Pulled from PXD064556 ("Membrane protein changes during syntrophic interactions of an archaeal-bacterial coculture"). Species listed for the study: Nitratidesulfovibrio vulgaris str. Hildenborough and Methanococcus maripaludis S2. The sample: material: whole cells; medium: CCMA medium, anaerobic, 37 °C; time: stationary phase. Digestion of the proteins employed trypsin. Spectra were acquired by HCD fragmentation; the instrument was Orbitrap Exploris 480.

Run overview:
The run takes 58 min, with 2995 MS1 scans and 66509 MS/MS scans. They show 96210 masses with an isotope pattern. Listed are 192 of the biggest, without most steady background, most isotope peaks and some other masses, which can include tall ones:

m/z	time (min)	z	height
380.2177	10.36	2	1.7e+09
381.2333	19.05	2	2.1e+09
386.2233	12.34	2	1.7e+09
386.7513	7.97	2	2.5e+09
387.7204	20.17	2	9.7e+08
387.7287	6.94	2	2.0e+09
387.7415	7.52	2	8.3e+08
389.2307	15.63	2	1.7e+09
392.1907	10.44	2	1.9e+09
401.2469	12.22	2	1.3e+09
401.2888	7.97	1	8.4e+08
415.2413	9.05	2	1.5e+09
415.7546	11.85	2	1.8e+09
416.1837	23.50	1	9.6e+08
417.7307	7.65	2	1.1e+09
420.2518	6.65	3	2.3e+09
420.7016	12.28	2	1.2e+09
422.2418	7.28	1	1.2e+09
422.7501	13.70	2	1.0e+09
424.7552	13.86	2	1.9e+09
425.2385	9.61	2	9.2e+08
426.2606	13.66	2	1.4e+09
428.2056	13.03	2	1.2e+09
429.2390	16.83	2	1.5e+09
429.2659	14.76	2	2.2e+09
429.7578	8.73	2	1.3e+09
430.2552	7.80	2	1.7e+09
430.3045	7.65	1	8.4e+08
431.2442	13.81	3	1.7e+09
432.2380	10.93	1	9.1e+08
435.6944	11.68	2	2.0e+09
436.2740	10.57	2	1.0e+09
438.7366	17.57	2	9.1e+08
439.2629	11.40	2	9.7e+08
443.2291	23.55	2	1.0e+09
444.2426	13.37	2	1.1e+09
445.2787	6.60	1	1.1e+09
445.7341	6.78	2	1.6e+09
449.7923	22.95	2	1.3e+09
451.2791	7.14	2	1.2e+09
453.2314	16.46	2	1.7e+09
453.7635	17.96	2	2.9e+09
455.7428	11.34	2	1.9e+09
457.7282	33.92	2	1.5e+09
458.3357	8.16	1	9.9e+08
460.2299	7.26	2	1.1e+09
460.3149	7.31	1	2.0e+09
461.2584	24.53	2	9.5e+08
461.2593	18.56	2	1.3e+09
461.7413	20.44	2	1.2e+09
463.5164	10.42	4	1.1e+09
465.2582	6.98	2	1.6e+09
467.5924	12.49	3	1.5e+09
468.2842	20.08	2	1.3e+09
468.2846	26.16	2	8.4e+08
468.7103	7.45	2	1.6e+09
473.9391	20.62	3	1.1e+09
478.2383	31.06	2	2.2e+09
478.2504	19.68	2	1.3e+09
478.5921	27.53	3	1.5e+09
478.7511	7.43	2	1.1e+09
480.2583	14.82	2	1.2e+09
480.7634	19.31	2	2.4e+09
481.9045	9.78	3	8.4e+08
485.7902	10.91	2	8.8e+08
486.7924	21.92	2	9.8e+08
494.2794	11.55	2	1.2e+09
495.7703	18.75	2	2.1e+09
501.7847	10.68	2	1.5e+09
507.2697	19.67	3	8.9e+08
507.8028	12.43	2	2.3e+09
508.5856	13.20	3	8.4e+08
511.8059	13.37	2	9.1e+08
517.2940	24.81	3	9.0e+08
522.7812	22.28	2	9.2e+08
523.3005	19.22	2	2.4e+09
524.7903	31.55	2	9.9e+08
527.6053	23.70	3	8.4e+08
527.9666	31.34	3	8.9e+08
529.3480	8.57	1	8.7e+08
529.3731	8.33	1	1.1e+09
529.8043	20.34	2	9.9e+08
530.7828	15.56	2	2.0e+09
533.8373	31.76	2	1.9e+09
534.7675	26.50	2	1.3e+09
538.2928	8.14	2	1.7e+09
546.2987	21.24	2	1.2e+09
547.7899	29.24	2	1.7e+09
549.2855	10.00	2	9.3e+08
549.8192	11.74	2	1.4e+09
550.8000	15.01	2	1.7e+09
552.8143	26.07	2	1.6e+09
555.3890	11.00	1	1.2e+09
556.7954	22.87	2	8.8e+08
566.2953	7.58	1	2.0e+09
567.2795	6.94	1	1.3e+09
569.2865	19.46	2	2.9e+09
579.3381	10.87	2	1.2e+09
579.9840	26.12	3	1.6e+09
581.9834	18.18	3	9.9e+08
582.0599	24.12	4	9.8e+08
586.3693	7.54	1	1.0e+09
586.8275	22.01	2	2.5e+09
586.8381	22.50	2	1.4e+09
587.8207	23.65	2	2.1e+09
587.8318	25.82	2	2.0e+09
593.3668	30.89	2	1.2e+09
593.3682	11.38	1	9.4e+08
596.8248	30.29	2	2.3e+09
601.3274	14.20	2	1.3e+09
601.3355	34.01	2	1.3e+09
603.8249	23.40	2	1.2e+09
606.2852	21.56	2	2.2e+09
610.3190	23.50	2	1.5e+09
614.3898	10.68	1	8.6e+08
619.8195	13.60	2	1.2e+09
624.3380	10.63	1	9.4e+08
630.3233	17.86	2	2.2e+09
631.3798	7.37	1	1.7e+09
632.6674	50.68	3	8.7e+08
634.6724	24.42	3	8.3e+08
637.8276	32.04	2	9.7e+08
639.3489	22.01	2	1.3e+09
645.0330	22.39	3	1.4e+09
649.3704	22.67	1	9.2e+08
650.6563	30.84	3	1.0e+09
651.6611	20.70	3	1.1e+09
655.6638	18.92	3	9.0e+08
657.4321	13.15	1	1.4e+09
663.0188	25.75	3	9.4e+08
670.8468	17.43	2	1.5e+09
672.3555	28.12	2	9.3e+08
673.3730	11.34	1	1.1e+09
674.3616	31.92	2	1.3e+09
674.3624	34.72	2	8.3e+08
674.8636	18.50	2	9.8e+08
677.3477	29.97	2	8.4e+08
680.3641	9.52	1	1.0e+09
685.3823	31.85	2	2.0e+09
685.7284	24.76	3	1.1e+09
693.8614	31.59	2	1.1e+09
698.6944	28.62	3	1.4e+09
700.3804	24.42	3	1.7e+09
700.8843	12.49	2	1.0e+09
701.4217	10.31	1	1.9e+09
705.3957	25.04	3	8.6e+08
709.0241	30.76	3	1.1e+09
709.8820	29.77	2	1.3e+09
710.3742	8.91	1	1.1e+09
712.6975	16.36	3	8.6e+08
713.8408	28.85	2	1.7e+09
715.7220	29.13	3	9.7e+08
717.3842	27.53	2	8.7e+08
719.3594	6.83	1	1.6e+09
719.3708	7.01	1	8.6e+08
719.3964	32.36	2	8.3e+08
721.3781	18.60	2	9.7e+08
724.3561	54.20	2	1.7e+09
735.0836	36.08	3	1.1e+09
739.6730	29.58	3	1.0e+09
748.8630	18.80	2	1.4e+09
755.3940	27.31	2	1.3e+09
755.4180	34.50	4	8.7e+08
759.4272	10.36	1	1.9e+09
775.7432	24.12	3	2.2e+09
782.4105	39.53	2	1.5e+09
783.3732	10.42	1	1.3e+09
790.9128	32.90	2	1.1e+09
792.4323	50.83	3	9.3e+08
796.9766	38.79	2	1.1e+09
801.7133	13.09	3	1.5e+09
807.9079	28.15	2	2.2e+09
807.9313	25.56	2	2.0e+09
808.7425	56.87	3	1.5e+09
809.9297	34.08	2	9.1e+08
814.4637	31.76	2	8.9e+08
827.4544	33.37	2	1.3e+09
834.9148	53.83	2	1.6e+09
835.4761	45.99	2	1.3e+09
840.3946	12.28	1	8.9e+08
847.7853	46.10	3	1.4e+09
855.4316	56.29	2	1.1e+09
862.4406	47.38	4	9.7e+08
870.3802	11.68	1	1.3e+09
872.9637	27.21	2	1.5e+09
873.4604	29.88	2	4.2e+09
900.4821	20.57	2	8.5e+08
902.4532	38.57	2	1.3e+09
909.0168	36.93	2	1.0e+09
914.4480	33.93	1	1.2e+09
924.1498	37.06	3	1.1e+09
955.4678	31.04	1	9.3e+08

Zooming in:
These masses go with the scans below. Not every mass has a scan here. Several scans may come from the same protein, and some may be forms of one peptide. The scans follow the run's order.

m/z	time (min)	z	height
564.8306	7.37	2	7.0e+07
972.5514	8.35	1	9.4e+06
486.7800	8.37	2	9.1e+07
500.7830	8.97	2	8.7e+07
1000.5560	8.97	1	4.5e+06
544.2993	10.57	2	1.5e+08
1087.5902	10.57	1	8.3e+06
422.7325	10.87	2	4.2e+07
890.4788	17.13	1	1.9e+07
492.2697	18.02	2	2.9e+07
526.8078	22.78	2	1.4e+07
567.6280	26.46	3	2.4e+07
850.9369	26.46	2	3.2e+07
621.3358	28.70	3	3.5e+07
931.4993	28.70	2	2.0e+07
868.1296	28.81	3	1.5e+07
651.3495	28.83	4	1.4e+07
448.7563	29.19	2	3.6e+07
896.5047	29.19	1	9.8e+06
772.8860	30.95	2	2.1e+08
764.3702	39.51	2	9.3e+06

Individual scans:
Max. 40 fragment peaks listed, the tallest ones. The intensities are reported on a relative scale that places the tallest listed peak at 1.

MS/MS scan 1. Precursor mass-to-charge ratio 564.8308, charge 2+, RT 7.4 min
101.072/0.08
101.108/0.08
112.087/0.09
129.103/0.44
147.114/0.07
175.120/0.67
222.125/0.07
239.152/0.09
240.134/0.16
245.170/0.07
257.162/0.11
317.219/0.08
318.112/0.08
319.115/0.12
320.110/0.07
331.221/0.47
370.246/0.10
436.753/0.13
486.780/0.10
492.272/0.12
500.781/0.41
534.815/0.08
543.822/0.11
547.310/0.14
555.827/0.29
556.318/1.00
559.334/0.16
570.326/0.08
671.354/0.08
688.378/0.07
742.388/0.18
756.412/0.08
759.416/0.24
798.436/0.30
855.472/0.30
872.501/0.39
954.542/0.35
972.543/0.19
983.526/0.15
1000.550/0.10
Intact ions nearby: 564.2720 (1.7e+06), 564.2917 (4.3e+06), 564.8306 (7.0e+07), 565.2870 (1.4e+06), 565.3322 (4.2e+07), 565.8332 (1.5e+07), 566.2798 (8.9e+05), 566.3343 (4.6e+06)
ID: KQLAEVERR (prob. 99%)
From: ATP synthase subunit b (atpF, Q72E00, Nitratidesulfovibrio vulgaris)
Labelled peaks: Q immonium (101.07) | a1 (101.11) | R-NH3 immonium (112.09) | y1 (175.12) | b2-H2O (239.15) | b2-NH3 (240.13) | b2 (257.16) | y2 (331.22) | b3 (370.25) | y7^2 (436.75) | y8-NH3^2 (492.27) | y8^2 (500.78) | prec-H2O^2 (555.83) | prec-NH3^2 (556.32) | y4 (559.33) | b5 (570.33) | y5-NH3 (671.35) | y5 (688.38) | y6-NH3 (742.39) | y6 (759.42) | b7 (798.44) | y7-NH3 (855.47) | y7 (872.50) | b8 (954.54) | y8-NH3 (983.53) | y8 (1000.55)

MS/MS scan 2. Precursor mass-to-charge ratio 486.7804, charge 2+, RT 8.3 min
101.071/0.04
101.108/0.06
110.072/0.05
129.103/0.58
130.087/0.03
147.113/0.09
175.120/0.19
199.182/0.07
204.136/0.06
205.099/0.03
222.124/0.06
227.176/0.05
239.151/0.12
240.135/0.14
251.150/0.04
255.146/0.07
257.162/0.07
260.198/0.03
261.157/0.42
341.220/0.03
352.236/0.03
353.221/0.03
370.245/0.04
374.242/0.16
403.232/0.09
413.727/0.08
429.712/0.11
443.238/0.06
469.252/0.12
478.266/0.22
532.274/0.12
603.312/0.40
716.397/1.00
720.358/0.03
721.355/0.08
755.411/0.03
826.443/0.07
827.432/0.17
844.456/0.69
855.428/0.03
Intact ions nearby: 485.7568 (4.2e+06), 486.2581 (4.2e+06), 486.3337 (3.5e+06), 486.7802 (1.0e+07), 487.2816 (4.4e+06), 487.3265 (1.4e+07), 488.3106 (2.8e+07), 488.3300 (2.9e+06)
Compared with scan 1, the neutral mass is about 156.10 Da lighter. Shared peaks include scan 1's b2, b3 and y1. Shifted by that mass: scan 1's y4 to 403.23 (y3 here), y5 to 532.27 (y4 here), y6 to 603.31 (y5 here), y7 to 716.40 (y6 here), y8 to 844.46 (y7 here).
ID: KQLAEVER (prob. 99%)
From: ATP synthase subunit b (atpF, Q72E00, Nitratidesulfovibrio vulgaris)
Labelled peaks: Q immonium (101.07) | a1 (101.11) | y1 (175.12) | b2-H2O (239.15) | b2-NH3 (240.14) | b2 (257.16) | b3-H2O (352.24) | b3-NH3 (353.22) | b3 (370.25) | y3 (403.23) | y7-H2O^2 (413.73) | prec-NH3^2 (478.27) | y4 (532.27) | y5 (603.31) | y6 (716.40) | y7-H2O (826.44) | y7-NH3 (827.43) | y7 (844.46)

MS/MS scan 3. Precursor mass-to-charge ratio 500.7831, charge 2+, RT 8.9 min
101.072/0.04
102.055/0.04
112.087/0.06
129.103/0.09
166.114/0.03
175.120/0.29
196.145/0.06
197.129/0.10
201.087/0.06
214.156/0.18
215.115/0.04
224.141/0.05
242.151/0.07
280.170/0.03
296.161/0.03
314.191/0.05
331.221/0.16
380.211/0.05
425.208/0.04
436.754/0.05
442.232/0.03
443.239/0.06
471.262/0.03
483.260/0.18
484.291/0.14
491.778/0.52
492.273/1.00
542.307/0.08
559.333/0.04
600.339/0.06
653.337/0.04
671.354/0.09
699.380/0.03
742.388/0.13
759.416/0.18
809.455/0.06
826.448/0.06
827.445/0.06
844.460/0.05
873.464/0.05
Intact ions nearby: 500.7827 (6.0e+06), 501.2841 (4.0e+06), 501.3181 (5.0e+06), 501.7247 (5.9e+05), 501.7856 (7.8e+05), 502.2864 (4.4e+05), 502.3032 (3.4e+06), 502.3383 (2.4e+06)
Against scan 1, this peptide measures about 128.10 Da lighter. The peaks in common include that scan's y1, y2, y4, y6 and y7^2. Moved by the same mass: that scan's b3 to 242.15 (b2 here), b5 to 442.23 (b4 here), b8 to 826.45 (b7 here).
ID: QLAEVERR (prob. 99%)
From: ATP synthase subunit b (atpF, Q72E00, Nitratidesulfovibrio vulgaris)
Labelled peaks: a1 (101.07) | E immonium (102.06) | R-NH3 immonium (112.09) | y1 (175.12) | internal AE (201.09) | a2 (214.16) | b2-H2O (224.14) | b2 (242.15) | y4^2 (280.17) | b3-NH3 (296.16) | y2 (331.22) | y6^2 (380.21) | b4-NH3 (425.21) | y7^2 (436.75) | b4 (442.23) | y3-NH3 (443.24) | prec-H2O^2 (491.78) | prec-NH3^2 (492.27) | y4-NH3 (542.31) | y4 (559.33) | y5-NH3 (671.35) | y6-NH3 (742.39) | y6 (759.42) | b7 (826.45) | b7 isotope (827.45)

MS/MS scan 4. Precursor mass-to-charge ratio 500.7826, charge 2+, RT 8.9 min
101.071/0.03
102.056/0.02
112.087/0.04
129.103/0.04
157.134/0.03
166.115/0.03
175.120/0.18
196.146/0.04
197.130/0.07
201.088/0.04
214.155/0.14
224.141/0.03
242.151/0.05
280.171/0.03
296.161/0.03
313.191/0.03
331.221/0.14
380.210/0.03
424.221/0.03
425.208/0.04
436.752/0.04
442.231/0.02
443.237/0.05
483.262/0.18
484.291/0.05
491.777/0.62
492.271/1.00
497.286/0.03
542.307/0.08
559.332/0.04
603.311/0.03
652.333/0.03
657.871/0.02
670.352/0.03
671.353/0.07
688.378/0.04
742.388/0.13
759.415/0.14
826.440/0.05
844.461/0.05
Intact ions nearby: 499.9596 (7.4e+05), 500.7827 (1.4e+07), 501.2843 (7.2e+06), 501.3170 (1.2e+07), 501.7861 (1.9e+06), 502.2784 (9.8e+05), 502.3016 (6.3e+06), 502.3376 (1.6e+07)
The same precursor as scan 3 and at about the same time. The peaks in common include that scan's b7, y1, y2, y4, y4^2, y6, y6^2 and y7^2.
ID: QLAEVERR (prob. 99%)
From: ATP synthase subunit b (atpF, Q72E00, Nitratidesulfovibrio vulgaris)
Labelled peaks: a1 (101.07) | E immonium (102.06) | R-NH3 immonium (112.09) | y1 (175.12) | internal AE (201.09) | a2 (214.16) | b2-H2O (224.14) | b2 (242.15) | y4^2 (280.17) | b3-NH3 (296.16) | b3 (313.19) | y2 (331.22) | y6^2 (380.21) | b4-H2O (424.22) | b4-NH3 (425.21) | y7^2 (436.75) | b4 (442.23) | y3-NH3 (443.24) | prec-H2O^2 (491.78) | prec-NH3^2 (492.27) | y4-NH3 (542.31) | y4 (559.33) | b6-H2O (652.33) | b6 (670.35) | y5-NH3 (671.35) | y5 (688.38) | y6-NH3 (742.39) | y6 (759.42) | b7 (826.44)

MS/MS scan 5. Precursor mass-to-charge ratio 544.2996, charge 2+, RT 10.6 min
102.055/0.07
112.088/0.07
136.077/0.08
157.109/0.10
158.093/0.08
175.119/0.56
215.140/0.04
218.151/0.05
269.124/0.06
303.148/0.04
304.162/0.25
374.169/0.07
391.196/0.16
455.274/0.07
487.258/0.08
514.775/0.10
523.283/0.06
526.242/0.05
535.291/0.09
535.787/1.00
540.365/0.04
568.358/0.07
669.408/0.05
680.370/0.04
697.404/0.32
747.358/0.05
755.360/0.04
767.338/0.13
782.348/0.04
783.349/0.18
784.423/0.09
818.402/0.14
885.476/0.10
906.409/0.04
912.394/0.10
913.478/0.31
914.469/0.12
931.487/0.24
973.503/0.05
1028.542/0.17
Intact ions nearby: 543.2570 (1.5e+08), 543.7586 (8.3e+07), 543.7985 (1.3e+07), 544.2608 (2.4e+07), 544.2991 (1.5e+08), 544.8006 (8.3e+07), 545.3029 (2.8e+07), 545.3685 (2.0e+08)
ID: RIANLESER (prob. 99%)
From: ATP synthase subunit b (atpF, Q72E00, Nitratidesulfovibrio vulgaris)
Labelled peaks: E immonium (102.06) | R-NH3 immonium (112.09) | y1-H2O (157.11) | y1-NH3 (158.09) | y1 (175.12) | y2 (304.16) | y3-NH3 (374.17) | y3 (391.20) | b4 (455.27) | prec-H2O^2 (535.29) | prec-NH3^2 (535.79) | a5 (540.37) | b5 (568.36) | a6 (669.41) | b6-NH3 (680.37) | b6 (697.40) | y6 (747.36) | y7 (818.40) | a8 (885.48) | b8 (913.48) | y8-NH3 (914.47) | y8 (931.49)

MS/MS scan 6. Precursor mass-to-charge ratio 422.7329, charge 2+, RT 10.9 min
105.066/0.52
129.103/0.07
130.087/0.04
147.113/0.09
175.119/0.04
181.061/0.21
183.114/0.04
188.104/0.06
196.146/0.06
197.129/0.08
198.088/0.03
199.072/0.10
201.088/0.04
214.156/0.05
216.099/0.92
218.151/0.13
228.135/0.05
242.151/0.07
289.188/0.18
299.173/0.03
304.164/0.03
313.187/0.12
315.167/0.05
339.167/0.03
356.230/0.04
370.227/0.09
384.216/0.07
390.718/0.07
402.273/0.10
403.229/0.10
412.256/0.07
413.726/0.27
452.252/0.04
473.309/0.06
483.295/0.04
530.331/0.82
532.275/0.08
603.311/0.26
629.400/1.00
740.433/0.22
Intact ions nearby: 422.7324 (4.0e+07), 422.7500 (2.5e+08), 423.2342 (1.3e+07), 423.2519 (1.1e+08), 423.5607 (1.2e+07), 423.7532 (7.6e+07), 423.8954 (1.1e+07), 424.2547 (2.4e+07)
Compared with scan 2, this peptide measures about 128.10 Da lighter. Shared peaks include scan 2's y1, y3, y4 and y5. Shifted by that mass: that scan's b3 to 242.15 (b2 here).
ID: QLAEVER (prob. 99%)
From: ATP synthase subunit b (atpF, Q72E00, Nitratidesulfovibrio vulgaris)
Labelled peaks: y1 (175.12) | a2 (214.16) | b2 (242.15) | y2 (304.16) | b3 (313.19) | y3 (403.23) | prec-H2O^2 (413.73) | y4 (532.28) | y5 (603.31)
Looks chimeric with: SQVGALAAK, charge 2, m/z 422.75; its peaks: y1 (147.11) | b2 (216.10) | y2 (218.15) | y3 (289.19) | b3 (315.17) | y4 (402.27) | y5 (473.31) | y6 (530.33) | y7 (629.40)

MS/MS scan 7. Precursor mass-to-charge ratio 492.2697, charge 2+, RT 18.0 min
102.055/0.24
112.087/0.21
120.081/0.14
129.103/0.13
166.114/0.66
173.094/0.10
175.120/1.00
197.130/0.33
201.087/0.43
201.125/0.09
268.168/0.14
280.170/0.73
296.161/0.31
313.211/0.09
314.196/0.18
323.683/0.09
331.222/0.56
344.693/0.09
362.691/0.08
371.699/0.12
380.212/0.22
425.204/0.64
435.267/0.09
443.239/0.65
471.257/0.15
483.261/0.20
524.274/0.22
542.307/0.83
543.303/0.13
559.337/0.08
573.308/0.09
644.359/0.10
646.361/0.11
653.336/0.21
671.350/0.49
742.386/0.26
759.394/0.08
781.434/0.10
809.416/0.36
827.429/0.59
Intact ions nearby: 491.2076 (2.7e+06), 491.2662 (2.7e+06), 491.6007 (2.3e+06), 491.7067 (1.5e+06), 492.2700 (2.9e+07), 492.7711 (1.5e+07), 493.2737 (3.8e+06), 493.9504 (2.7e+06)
Relative to scan 4, the neutral mass is about 17.03 Da lighter. The peaks in common include that scan's y1, y2, y4, y4^2 and y6^2. Shifted by that mass: scan 4's b3 to 296.16, b4 to 425.20, b7 to 809.42.
ID: [-17.0265]-QLAEVERR (prob. 99%)
From: ATP synthase subunit b (atpF, Q72E00, Nitratidesulfovibrio vulgaris)
Labelled peaks: E immonium (102.06) | R-NH3 immonium (112.09) | internal AE-CO (173.09) | y1 (175.12) | a2 (197.13) | internal AE (201.09) | a3 (268.17) | y4^2 (280.17) | b3 (296.16) | y2-H2O (313.21) | y2-NH3 (314.20) | y2 (331.22) | y5^2 (344.69) | y6-NH3^2 (371.70) | y6^2 (380.21) | b4 (425.20) | y3-NH3 (443.24) | prec-H2O^2 (483.26) | b5 (524.27) | y4-NH3 (542.31) | y4 (559.34) | y5-NH3 (671.35) | y6-NH3 (742.39) | b7 (809.42)

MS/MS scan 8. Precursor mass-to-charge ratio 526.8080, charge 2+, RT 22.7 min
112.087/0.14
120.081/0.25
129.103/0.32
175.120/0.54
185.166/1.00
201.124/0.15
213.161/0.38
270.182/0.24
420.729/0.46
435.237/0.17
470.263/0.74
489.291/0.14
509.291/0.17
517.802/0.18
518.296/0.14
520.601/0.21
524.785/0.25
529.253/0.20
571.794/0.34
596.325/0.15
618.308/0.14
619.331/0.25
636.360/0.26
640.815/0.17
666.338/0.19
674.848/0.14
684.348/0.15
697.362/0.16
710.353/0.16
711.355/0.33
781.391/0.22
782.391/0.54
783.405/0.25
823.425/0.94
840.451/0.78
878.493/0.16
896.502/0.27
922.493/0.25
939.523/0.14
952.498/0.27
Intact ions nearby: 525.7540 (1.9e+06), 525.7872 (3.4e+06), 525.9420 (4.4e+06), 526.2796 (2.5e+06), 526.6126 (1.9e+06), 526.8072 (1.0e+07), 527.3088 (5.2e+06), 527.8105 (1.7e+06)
ID: IVGFFTGRR (prob. 99%)
From: ATP synthase subunit b (atpF, Q72E00, Nitratidesulfovibrio vulgaris)
Labelled peaks: R-NH3 immonium (112.09) | F immonium (120.08) | y1 (175.12) | a2 (185.17) | b2 (213.16) | b3 (270.18) | y7^2 (420.73) | y8^2 (470.26) | y4 (489.29) | prec-H2O^2 (517.80) | prec-NH3^2 (518.30) | y5-NH3 (619.33) | y5 (636.36) | y7-NH3 (823.43) | y7 (840.45) | b8 (878.49) | y8-NH3 (922.49) | y8 (939.52)

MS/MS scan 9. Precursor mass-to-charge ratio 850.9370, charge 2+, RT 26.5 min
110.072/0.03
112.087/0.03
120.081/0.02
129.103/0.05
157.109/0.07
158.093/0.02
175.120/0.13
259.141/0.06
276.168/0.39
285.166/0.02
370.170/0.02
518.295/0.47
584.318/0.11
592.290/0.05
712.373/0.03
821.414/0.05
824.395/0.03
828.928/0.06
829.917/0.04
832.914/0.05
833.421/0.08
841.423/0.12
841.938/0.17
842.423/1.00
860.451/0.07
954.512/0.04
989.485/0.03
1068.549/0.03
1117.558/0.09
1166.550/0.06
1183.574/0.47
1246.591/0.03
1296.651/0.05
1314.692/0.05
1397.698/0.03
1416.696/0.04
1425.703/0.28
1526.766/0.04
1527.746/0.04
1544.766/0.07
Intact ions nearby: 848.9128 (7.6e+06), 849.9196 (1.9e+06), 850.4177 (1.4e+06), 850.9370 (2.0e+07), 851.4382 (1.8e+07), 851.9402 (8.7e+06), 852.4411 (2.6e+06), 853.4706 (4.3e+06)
ID: RQGIEQELNDLETR (prob. 99%)
From: ATP synthase subunit b (atpF, Q72E00, Nitratidesulfovibrio vulgaris)
Labelled peaks: R-NH3 immonium (112.09) | y1-H2O (157.11) | y1-NH3 (158.09) | y1 (175.12) | y2-NH3 (259.14) | y2 (276.17) | b2 (285.17) | y4 (518.30) | b5 (584.32) | b10^2 (592.29) | b6 (712.37) | b7-NH3 (824.40) | b7 (841.42) | prec-H2O^2 (841.94) | prec-NH3^2 (842.42) | y7 (860.45) | b8 (954.51) | y8 (989.49) | b9 (1068.55) | y9 (1117.56) | b10-NH3 (1166.55) | b10 (1183.57) | y10 (1246.59) | b11 (1296.65) | y12 (1416.70) | b12 (1425.70) | b13 (1526.77) | y13-NH3 (1527.75) | y13 (1544.77)

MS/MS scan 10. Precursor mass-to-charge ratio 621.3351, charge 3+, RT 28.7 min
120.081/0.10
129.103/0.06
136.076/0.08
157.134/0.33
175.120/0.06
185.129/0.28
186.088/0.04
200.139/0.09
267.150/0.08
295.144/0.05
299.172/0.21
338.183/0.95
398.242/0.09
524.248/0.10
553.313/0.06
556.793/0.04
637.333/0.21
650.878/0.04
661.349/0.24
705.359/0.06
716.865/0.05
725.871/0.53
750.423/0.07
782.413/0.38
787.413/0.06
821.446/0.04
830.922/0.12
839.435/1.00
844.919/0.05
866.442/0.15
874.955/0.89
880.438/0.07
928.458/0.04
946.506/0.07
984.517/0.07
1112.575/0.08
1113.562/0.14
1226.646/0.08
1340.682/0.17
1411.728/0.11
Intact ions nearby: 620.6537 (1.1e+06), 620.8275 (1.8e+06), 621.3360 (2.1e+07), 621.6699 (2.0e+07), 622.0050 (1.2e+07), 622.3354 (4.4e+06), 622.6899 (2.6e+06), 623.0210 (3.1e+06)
ID: IANLESERQAILADYR (prob. 99%)
From: ATP synthase subunit b (atpF, Q72E00, Nitratidesulfovibrio vulgaris)
Labelled peaks: Y immonium (136.08) | a2 (157.13) | y1 (175.12) | b2 (185.13) | internal AN (186.09) | b3 (299.17) | y2 (338.18) | y4 (524.25) | y9^2 (553.31) | b10^2 (556.79) | y5 (637.33) | y11^2 (661.35) | y12-H2O^2 (716.87) | y12^2 (725.87) | y6 (750.42) | y13^2 (782.41) | y14-NH3^2 (830.92) | y14^2 (839.44) | y15-NH3^2 (866.44) | y15^2 (874.96) | b10 (1112.58)

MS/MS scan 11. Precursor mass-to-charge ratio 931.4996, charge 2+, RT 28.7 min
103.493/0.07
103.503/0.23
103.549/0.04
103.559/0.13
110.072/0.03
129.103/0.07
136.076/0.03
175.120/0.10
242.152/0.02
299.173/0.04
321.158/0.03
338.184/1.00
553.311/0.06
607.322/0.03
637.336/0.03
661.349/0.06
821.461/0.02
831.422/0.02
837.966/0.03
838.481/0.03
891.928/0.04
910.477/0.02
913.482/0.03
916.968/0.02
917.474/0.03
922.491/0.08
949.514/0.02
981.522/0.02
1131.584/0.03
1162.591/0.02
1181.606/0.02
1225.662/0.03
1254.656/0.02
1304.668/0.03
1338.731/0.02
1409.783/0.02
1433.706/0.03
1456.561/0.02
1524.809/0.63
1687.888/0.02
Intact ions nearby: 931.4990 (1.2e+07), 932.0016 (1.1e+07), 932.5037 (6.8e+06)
The same neutral mass as scan 10, at another charge and at about the same time. Recurring here: scan 10's b3, y1, y2, y5, y9^2 and y11^2.
ID: IANLESERQAILADYR (prob. 99%)
From: ATP synthase subunit b (atpF, Q72E00, Nitratidesulfovibrio vulgaris)
Labelled peaks: Y immonium (136.08) | y1 (175.12) | b3 (299.17) | y2-NH3 (321.16) | y2 (338.18) | y9^2 (553.31) | y5 (637.34) | y11^2 (661.35) | y7 (821.46) | b8 (913.48) | prec-H2O^2 (922.49) | y8 (949.51) | b11 (1225.66) | y11-NH3 (1304.67) | b13 (1409.78) | y12-NH3 (1433.71) | b14 (1524.81) | b15 (1687.89)

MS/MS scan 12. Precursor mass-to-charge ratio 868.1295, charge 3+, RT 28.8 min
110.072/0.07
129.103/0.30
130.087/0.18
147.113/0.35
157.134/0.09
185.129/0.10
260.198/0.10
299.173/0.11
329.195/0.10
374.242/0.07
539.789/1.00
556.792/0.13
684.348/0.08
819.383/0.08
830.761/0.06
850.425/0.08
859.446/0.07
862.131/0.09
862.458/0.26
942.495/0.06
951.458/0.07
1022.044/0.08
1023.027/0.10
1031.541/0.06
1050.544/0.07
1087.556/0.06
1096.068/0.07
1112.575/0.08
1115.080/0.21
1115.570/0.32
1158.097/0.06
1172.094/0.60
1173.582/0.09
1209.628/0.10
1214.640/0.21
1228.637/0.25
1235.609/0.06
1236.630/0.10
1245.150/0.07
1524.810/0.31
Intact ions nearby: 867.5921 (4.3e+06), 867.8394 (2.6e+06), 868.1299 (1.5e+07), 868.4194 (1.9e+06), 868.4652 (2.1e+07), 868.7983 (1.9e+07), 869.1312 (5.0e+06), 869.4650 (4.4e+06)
Relative to scan 11, the neutral mass is about 740.38 Da heavier. Shared peaks include that scan's b3 and b14. Moved by the same mass, divided by the ion's charge: scan 11's y11^2 to 1031.54 (y18^2 here).
ID: IANLESERQAILADYRAQGENIK (prob. 99%)
From: ATP synthase subunit b (atpF, Q72E00, Nitratidesulfovibrio vulgaris)
Labelled peaks: y1-H2O (129.10) | y1-NH3 (130.09) | y1 (147.11) | a2 (157.13) | b2 (185.13) | y2 (260.20) | b3 (299.17) | y3 (374.24) | y9^2 (539.79) | b10^2 (556.79) | prec-H2O^3 (862.13) | prec-NH3^3 (862.46) | b18^2 (1022.04) | y18-NH3^2 (1023.03) | y18^2 (1031.54) | b19^2 (1050.54) | y19-NH3^2 (1087.56) | y19^2 (1096.07) | b10 (1112.58) | b20^2 (1115.08) | b21^2 (1172.09) | y21^2 (1209.63) | b22^2 (1228.64) | y22-NH3^2 (1236.63) | y22^2 (1245.15) | b14 (1524.81)

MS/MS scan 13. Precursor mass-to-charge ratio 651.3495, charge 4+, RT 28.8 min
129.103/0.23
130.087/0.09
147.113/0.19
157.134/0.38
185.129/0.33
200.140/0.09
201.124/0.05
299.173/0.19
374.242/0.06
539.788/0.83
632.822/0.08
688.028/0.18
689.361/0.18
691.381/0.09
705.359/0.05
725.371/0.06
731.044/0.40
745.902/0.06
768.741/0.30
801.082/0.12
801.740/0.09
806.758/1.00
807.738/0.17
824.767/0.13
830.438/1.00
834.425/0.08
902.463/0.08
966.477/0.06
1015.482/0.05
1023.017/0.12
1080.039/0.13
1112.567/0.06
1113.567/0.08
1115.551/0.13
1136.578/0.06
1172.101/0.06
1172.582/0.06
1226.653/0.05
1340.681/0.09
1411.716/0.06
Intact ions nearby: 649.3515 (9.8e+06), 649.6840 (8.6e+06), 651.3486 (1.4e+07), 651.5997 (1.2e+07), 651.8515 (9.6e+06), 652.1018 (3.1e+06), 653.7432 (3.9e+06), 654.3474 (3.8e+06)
Same neutral mass as scan 12, in a different charge state and at about the same time. Shared peaks include scan 12's b2, b3, b10, b21^2, y1, y3 and y9^2.
ID: IANLESERQAILADYRAQGENIK (prob. 99%)
From: ATP synthase subunit b (atpF, Q72E00, Nitratidesulfovibrio vulgaris)
Labelled peaks: y1-H2O (129.10) | y1-NH3 (130.09) | y1 (147.11) | a2 (157.13) | b2 (185.13) | b3 (299.17) | y3 (374.24) | y9^2 (539.79) | y11^2 (632.82) | y18^3 (688.03) | y12^2 (689.36) | y19^3 (731.04) | y13^2 (745.90) | y20^3 (768.74) | y21^3 (806.76) | y22^3 (830.44) | y18-NH3^2 (1023.02) | b10 (1112.57) | b10 isotope (1113.57) | b21^2 (1172.10)

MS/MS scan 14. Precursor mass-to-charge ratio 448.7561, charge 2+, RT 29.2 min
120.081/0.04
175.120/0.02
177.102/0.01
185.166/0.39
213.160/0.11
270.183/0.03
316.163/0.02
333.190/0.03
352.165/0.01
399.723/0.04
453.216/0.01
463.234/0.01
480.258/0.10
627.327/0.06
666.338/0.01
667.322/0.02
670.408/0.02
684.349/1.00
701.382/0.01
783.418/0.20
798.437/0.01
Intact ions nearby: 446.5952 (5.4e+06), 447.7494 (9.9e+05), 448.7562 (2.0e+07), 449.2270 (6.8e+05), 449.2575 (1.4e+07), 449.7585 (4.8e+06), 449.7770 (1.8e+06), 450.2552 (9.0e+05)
Relative to scan 8, this peptide measures about 156.10 Da lighter. Recurring here: that scan's b2, b3 and y1. Moved by the same mass: that scan's y4 to 333.19 (y3 here), y5 to 480.26 (y4 here), y7 to 684.35 (y6 here), y8 to 783.42 (y7 here).
ID: IVGFFTGR (prob. 99%)
From: ATP synthase subunit b (atpF, Q72E00, Nitratidesulfovibrio vulgaris)
Labelled peaks: F immonium (120.08) | y1 (175.12) | a2 (185.17) | b2 (213.16) | b3 (270.18) | y3-NH3 (316.16) | y3 (333.19) | internal GFF (352.17) | internal GFFT (453.22) | y4-NH3 (463.23) | y4 (480.26) | y5 (627.33) | y6-H2O (666.34) | y6-NH3 (667.32) | y6 (684.35) | y7 (783.42)

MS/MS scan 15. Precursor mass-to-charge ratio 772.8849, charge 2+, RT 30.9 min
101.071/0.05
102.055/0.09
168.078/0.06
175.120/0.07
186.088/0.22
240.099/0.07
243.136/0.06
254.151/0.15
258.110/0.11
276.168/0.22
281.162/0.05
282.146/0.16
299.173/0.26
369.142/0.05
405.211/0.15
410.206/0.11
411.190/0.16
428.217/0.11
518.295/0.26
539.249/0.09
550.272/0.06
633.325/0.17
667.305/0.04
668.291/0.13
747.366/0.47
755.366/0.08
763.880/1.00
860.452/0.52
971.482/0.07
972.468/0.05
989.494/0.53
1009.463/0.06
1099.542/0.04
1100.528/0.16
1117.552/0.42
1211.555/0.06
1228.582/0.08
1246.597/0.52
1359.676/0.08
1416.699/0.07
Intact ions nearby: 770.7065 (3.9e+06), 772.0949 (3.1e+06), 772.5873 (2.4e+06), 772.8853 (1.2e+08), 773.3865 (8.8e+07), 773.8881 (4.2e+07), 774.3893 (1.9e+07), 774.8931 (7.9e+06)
Compared with scan 9, the neutral mass is about 156.10 Da lighter. Recurring here: scan 9's y1, y2, y4, y7, y8, y9, y10 and y12. Moved by the same mass: that scan's b5 to 428.22 (b4 here).
ID: QGIEQELNDLETR (prob. 99%)
From: ATP synthase subunit b (atpF, Q72E00, Nitratidesulfovibrio vulgaris)
Labelled peaks: a1 (101.07) | E immonium (102.06) | b2-H2O (168.08) | y1 (175.12) | b2 (186.09) | internal EQ-H2O (240.10) | internal IE (243.14) | internal EQ (258.11) | y2 (276.17) | b3-H2O (281.16) | b3-NH3 (282.15) | b3 (299.17) | y3 (405.21) | b4-H2O (410.21) | b4-NH3 (411.19) | b4 (428.22) | y4 (518.30) | b5-NH3 (539.25) | y9-H2O^2 (550.27) | y5 (633.33) | b6-H2O (667.31) | b6-NH3 (668.29) | y6 (747.37) | prec-H2O^2 (763.88) | y7 (860.45) | y8-H2O (971.48) | y8-NH3 (972.47) | y8 (989.49) | b9-H2O (1009.46) | y9-H2O (1099.54) | y9-NH3 (1100.53) | y9 (1117.55) | y10-H2O (1228.58) | y10 (1246.60) | y11 (1359.68) | y12 (1416.70)

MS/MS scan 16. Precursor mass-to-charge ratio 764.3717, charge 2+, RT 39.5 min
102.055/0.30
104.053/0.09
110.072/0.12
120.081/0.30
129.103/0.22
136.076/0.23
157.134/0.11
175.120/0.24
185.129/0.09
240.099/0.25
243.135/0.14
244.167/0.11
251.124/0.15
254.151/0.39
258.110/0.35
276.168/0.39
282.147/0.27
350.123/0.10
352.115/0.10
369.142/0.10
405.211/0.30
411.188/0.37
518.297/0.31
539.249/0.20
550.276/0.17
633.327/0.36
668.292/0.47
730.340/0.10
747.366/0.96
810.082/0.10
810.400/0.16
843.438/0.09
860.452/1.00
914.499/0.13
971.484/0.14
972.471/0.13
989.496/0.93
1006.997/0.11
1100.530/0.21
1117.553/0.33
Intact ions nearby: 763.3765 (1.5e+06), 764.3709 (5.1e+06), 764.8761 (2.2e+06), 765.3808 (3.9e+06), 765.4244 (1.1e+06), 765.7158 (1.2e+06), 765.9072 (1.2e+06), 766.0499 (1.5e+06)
Against scan 15, this peptide measures about 17.03 Da lighter. Shared peaks include scan 15's y2, y3, y4, y5, y6, y7, y8 and y9. Shifted by that mass: that scan's b3 to 282.15, b4 to 411.19.
ID: [-17.0265]-QGIEQELNDLETR (prob. 99%)
From: ATP synthase subunit b (atpF, Q72E00, Nitratidesulfovibrio vulgaris)
Labelled peaks: E immonium (102.06) | y1 (175.12) | internal EQ-H2O (240.10) | internal IE (243.14) | a3 (254.15) | internal EQ (258.11) | y2 (276.17) | b3 (282.15) | y3 (405.21) | b4 (411.19) | y4 (518.30) | b5 (539.25) | y9-H2O^2 (550.28) | y5 (633.33) | b6 (668.29) | y6-NH3 (730.34) | y6 (747.37) | y7 (860.45) | y8-H2O (971.48) | y8-NH3 (972.47) | y8 (989.50) | y9-NH3 (1100.53) | y9 (1117.55)

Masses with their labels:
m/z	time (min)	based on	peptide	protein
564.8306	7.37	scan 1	KQLAEVERR	atpF
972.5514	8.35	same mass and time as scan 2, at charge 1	KQLAEVER	atpF
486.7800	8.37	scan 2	KQLAEVER	atpF
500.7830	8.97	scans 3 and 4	QLAEVERR	atpF
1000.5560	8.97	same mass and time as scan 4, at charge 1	QLAEVERR	atpF
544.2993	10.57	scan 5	RIANLESER	atpF
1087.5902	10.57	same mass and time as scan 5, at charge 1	RIANLESER	atpF
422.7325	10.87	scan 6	QLAEVER	atpF
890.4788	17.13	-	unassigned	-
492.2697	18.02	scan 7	[-17.0265]-QLAEVERR	atpF
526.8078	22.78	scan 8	IVGFFTGRR	atpF
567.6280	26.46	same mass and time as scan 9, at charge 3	RQGIEQELNDLETR	atpF
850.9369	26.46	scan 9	RQGIEQELNDLETR	atpF
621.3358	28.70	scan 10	IANLESERQAILADYR	atpF
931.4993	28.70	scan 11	IANLESERQAILADYR	atpF
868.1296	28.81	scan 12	IANLESERQAILADYRAQGENIK	atpF
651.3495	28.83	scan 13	IANLESERQAILADYRAQGENIK	atpF
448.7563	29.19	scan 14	IVGFFTGR	atpF
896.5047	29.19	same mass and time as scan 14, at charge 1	IVGFFTGR	atpF
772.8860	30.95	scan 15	QGIEQELNDLETR	atpF
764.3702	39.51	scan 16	[-17.0265]-QGIEQELNDLETR	atpF

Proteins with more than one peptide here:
- Scans 1, 2, 3, 4, 5, 6, 7, 8, 9, 10, 11, 12, 13, 14, 15 and 16: 11 peptides of ATP synthase subunit b (atpF, Q72E00, Nitratidesulfovibrio vulgaris). These scans cover residues 46-67 and 73-104 of its 176 residues.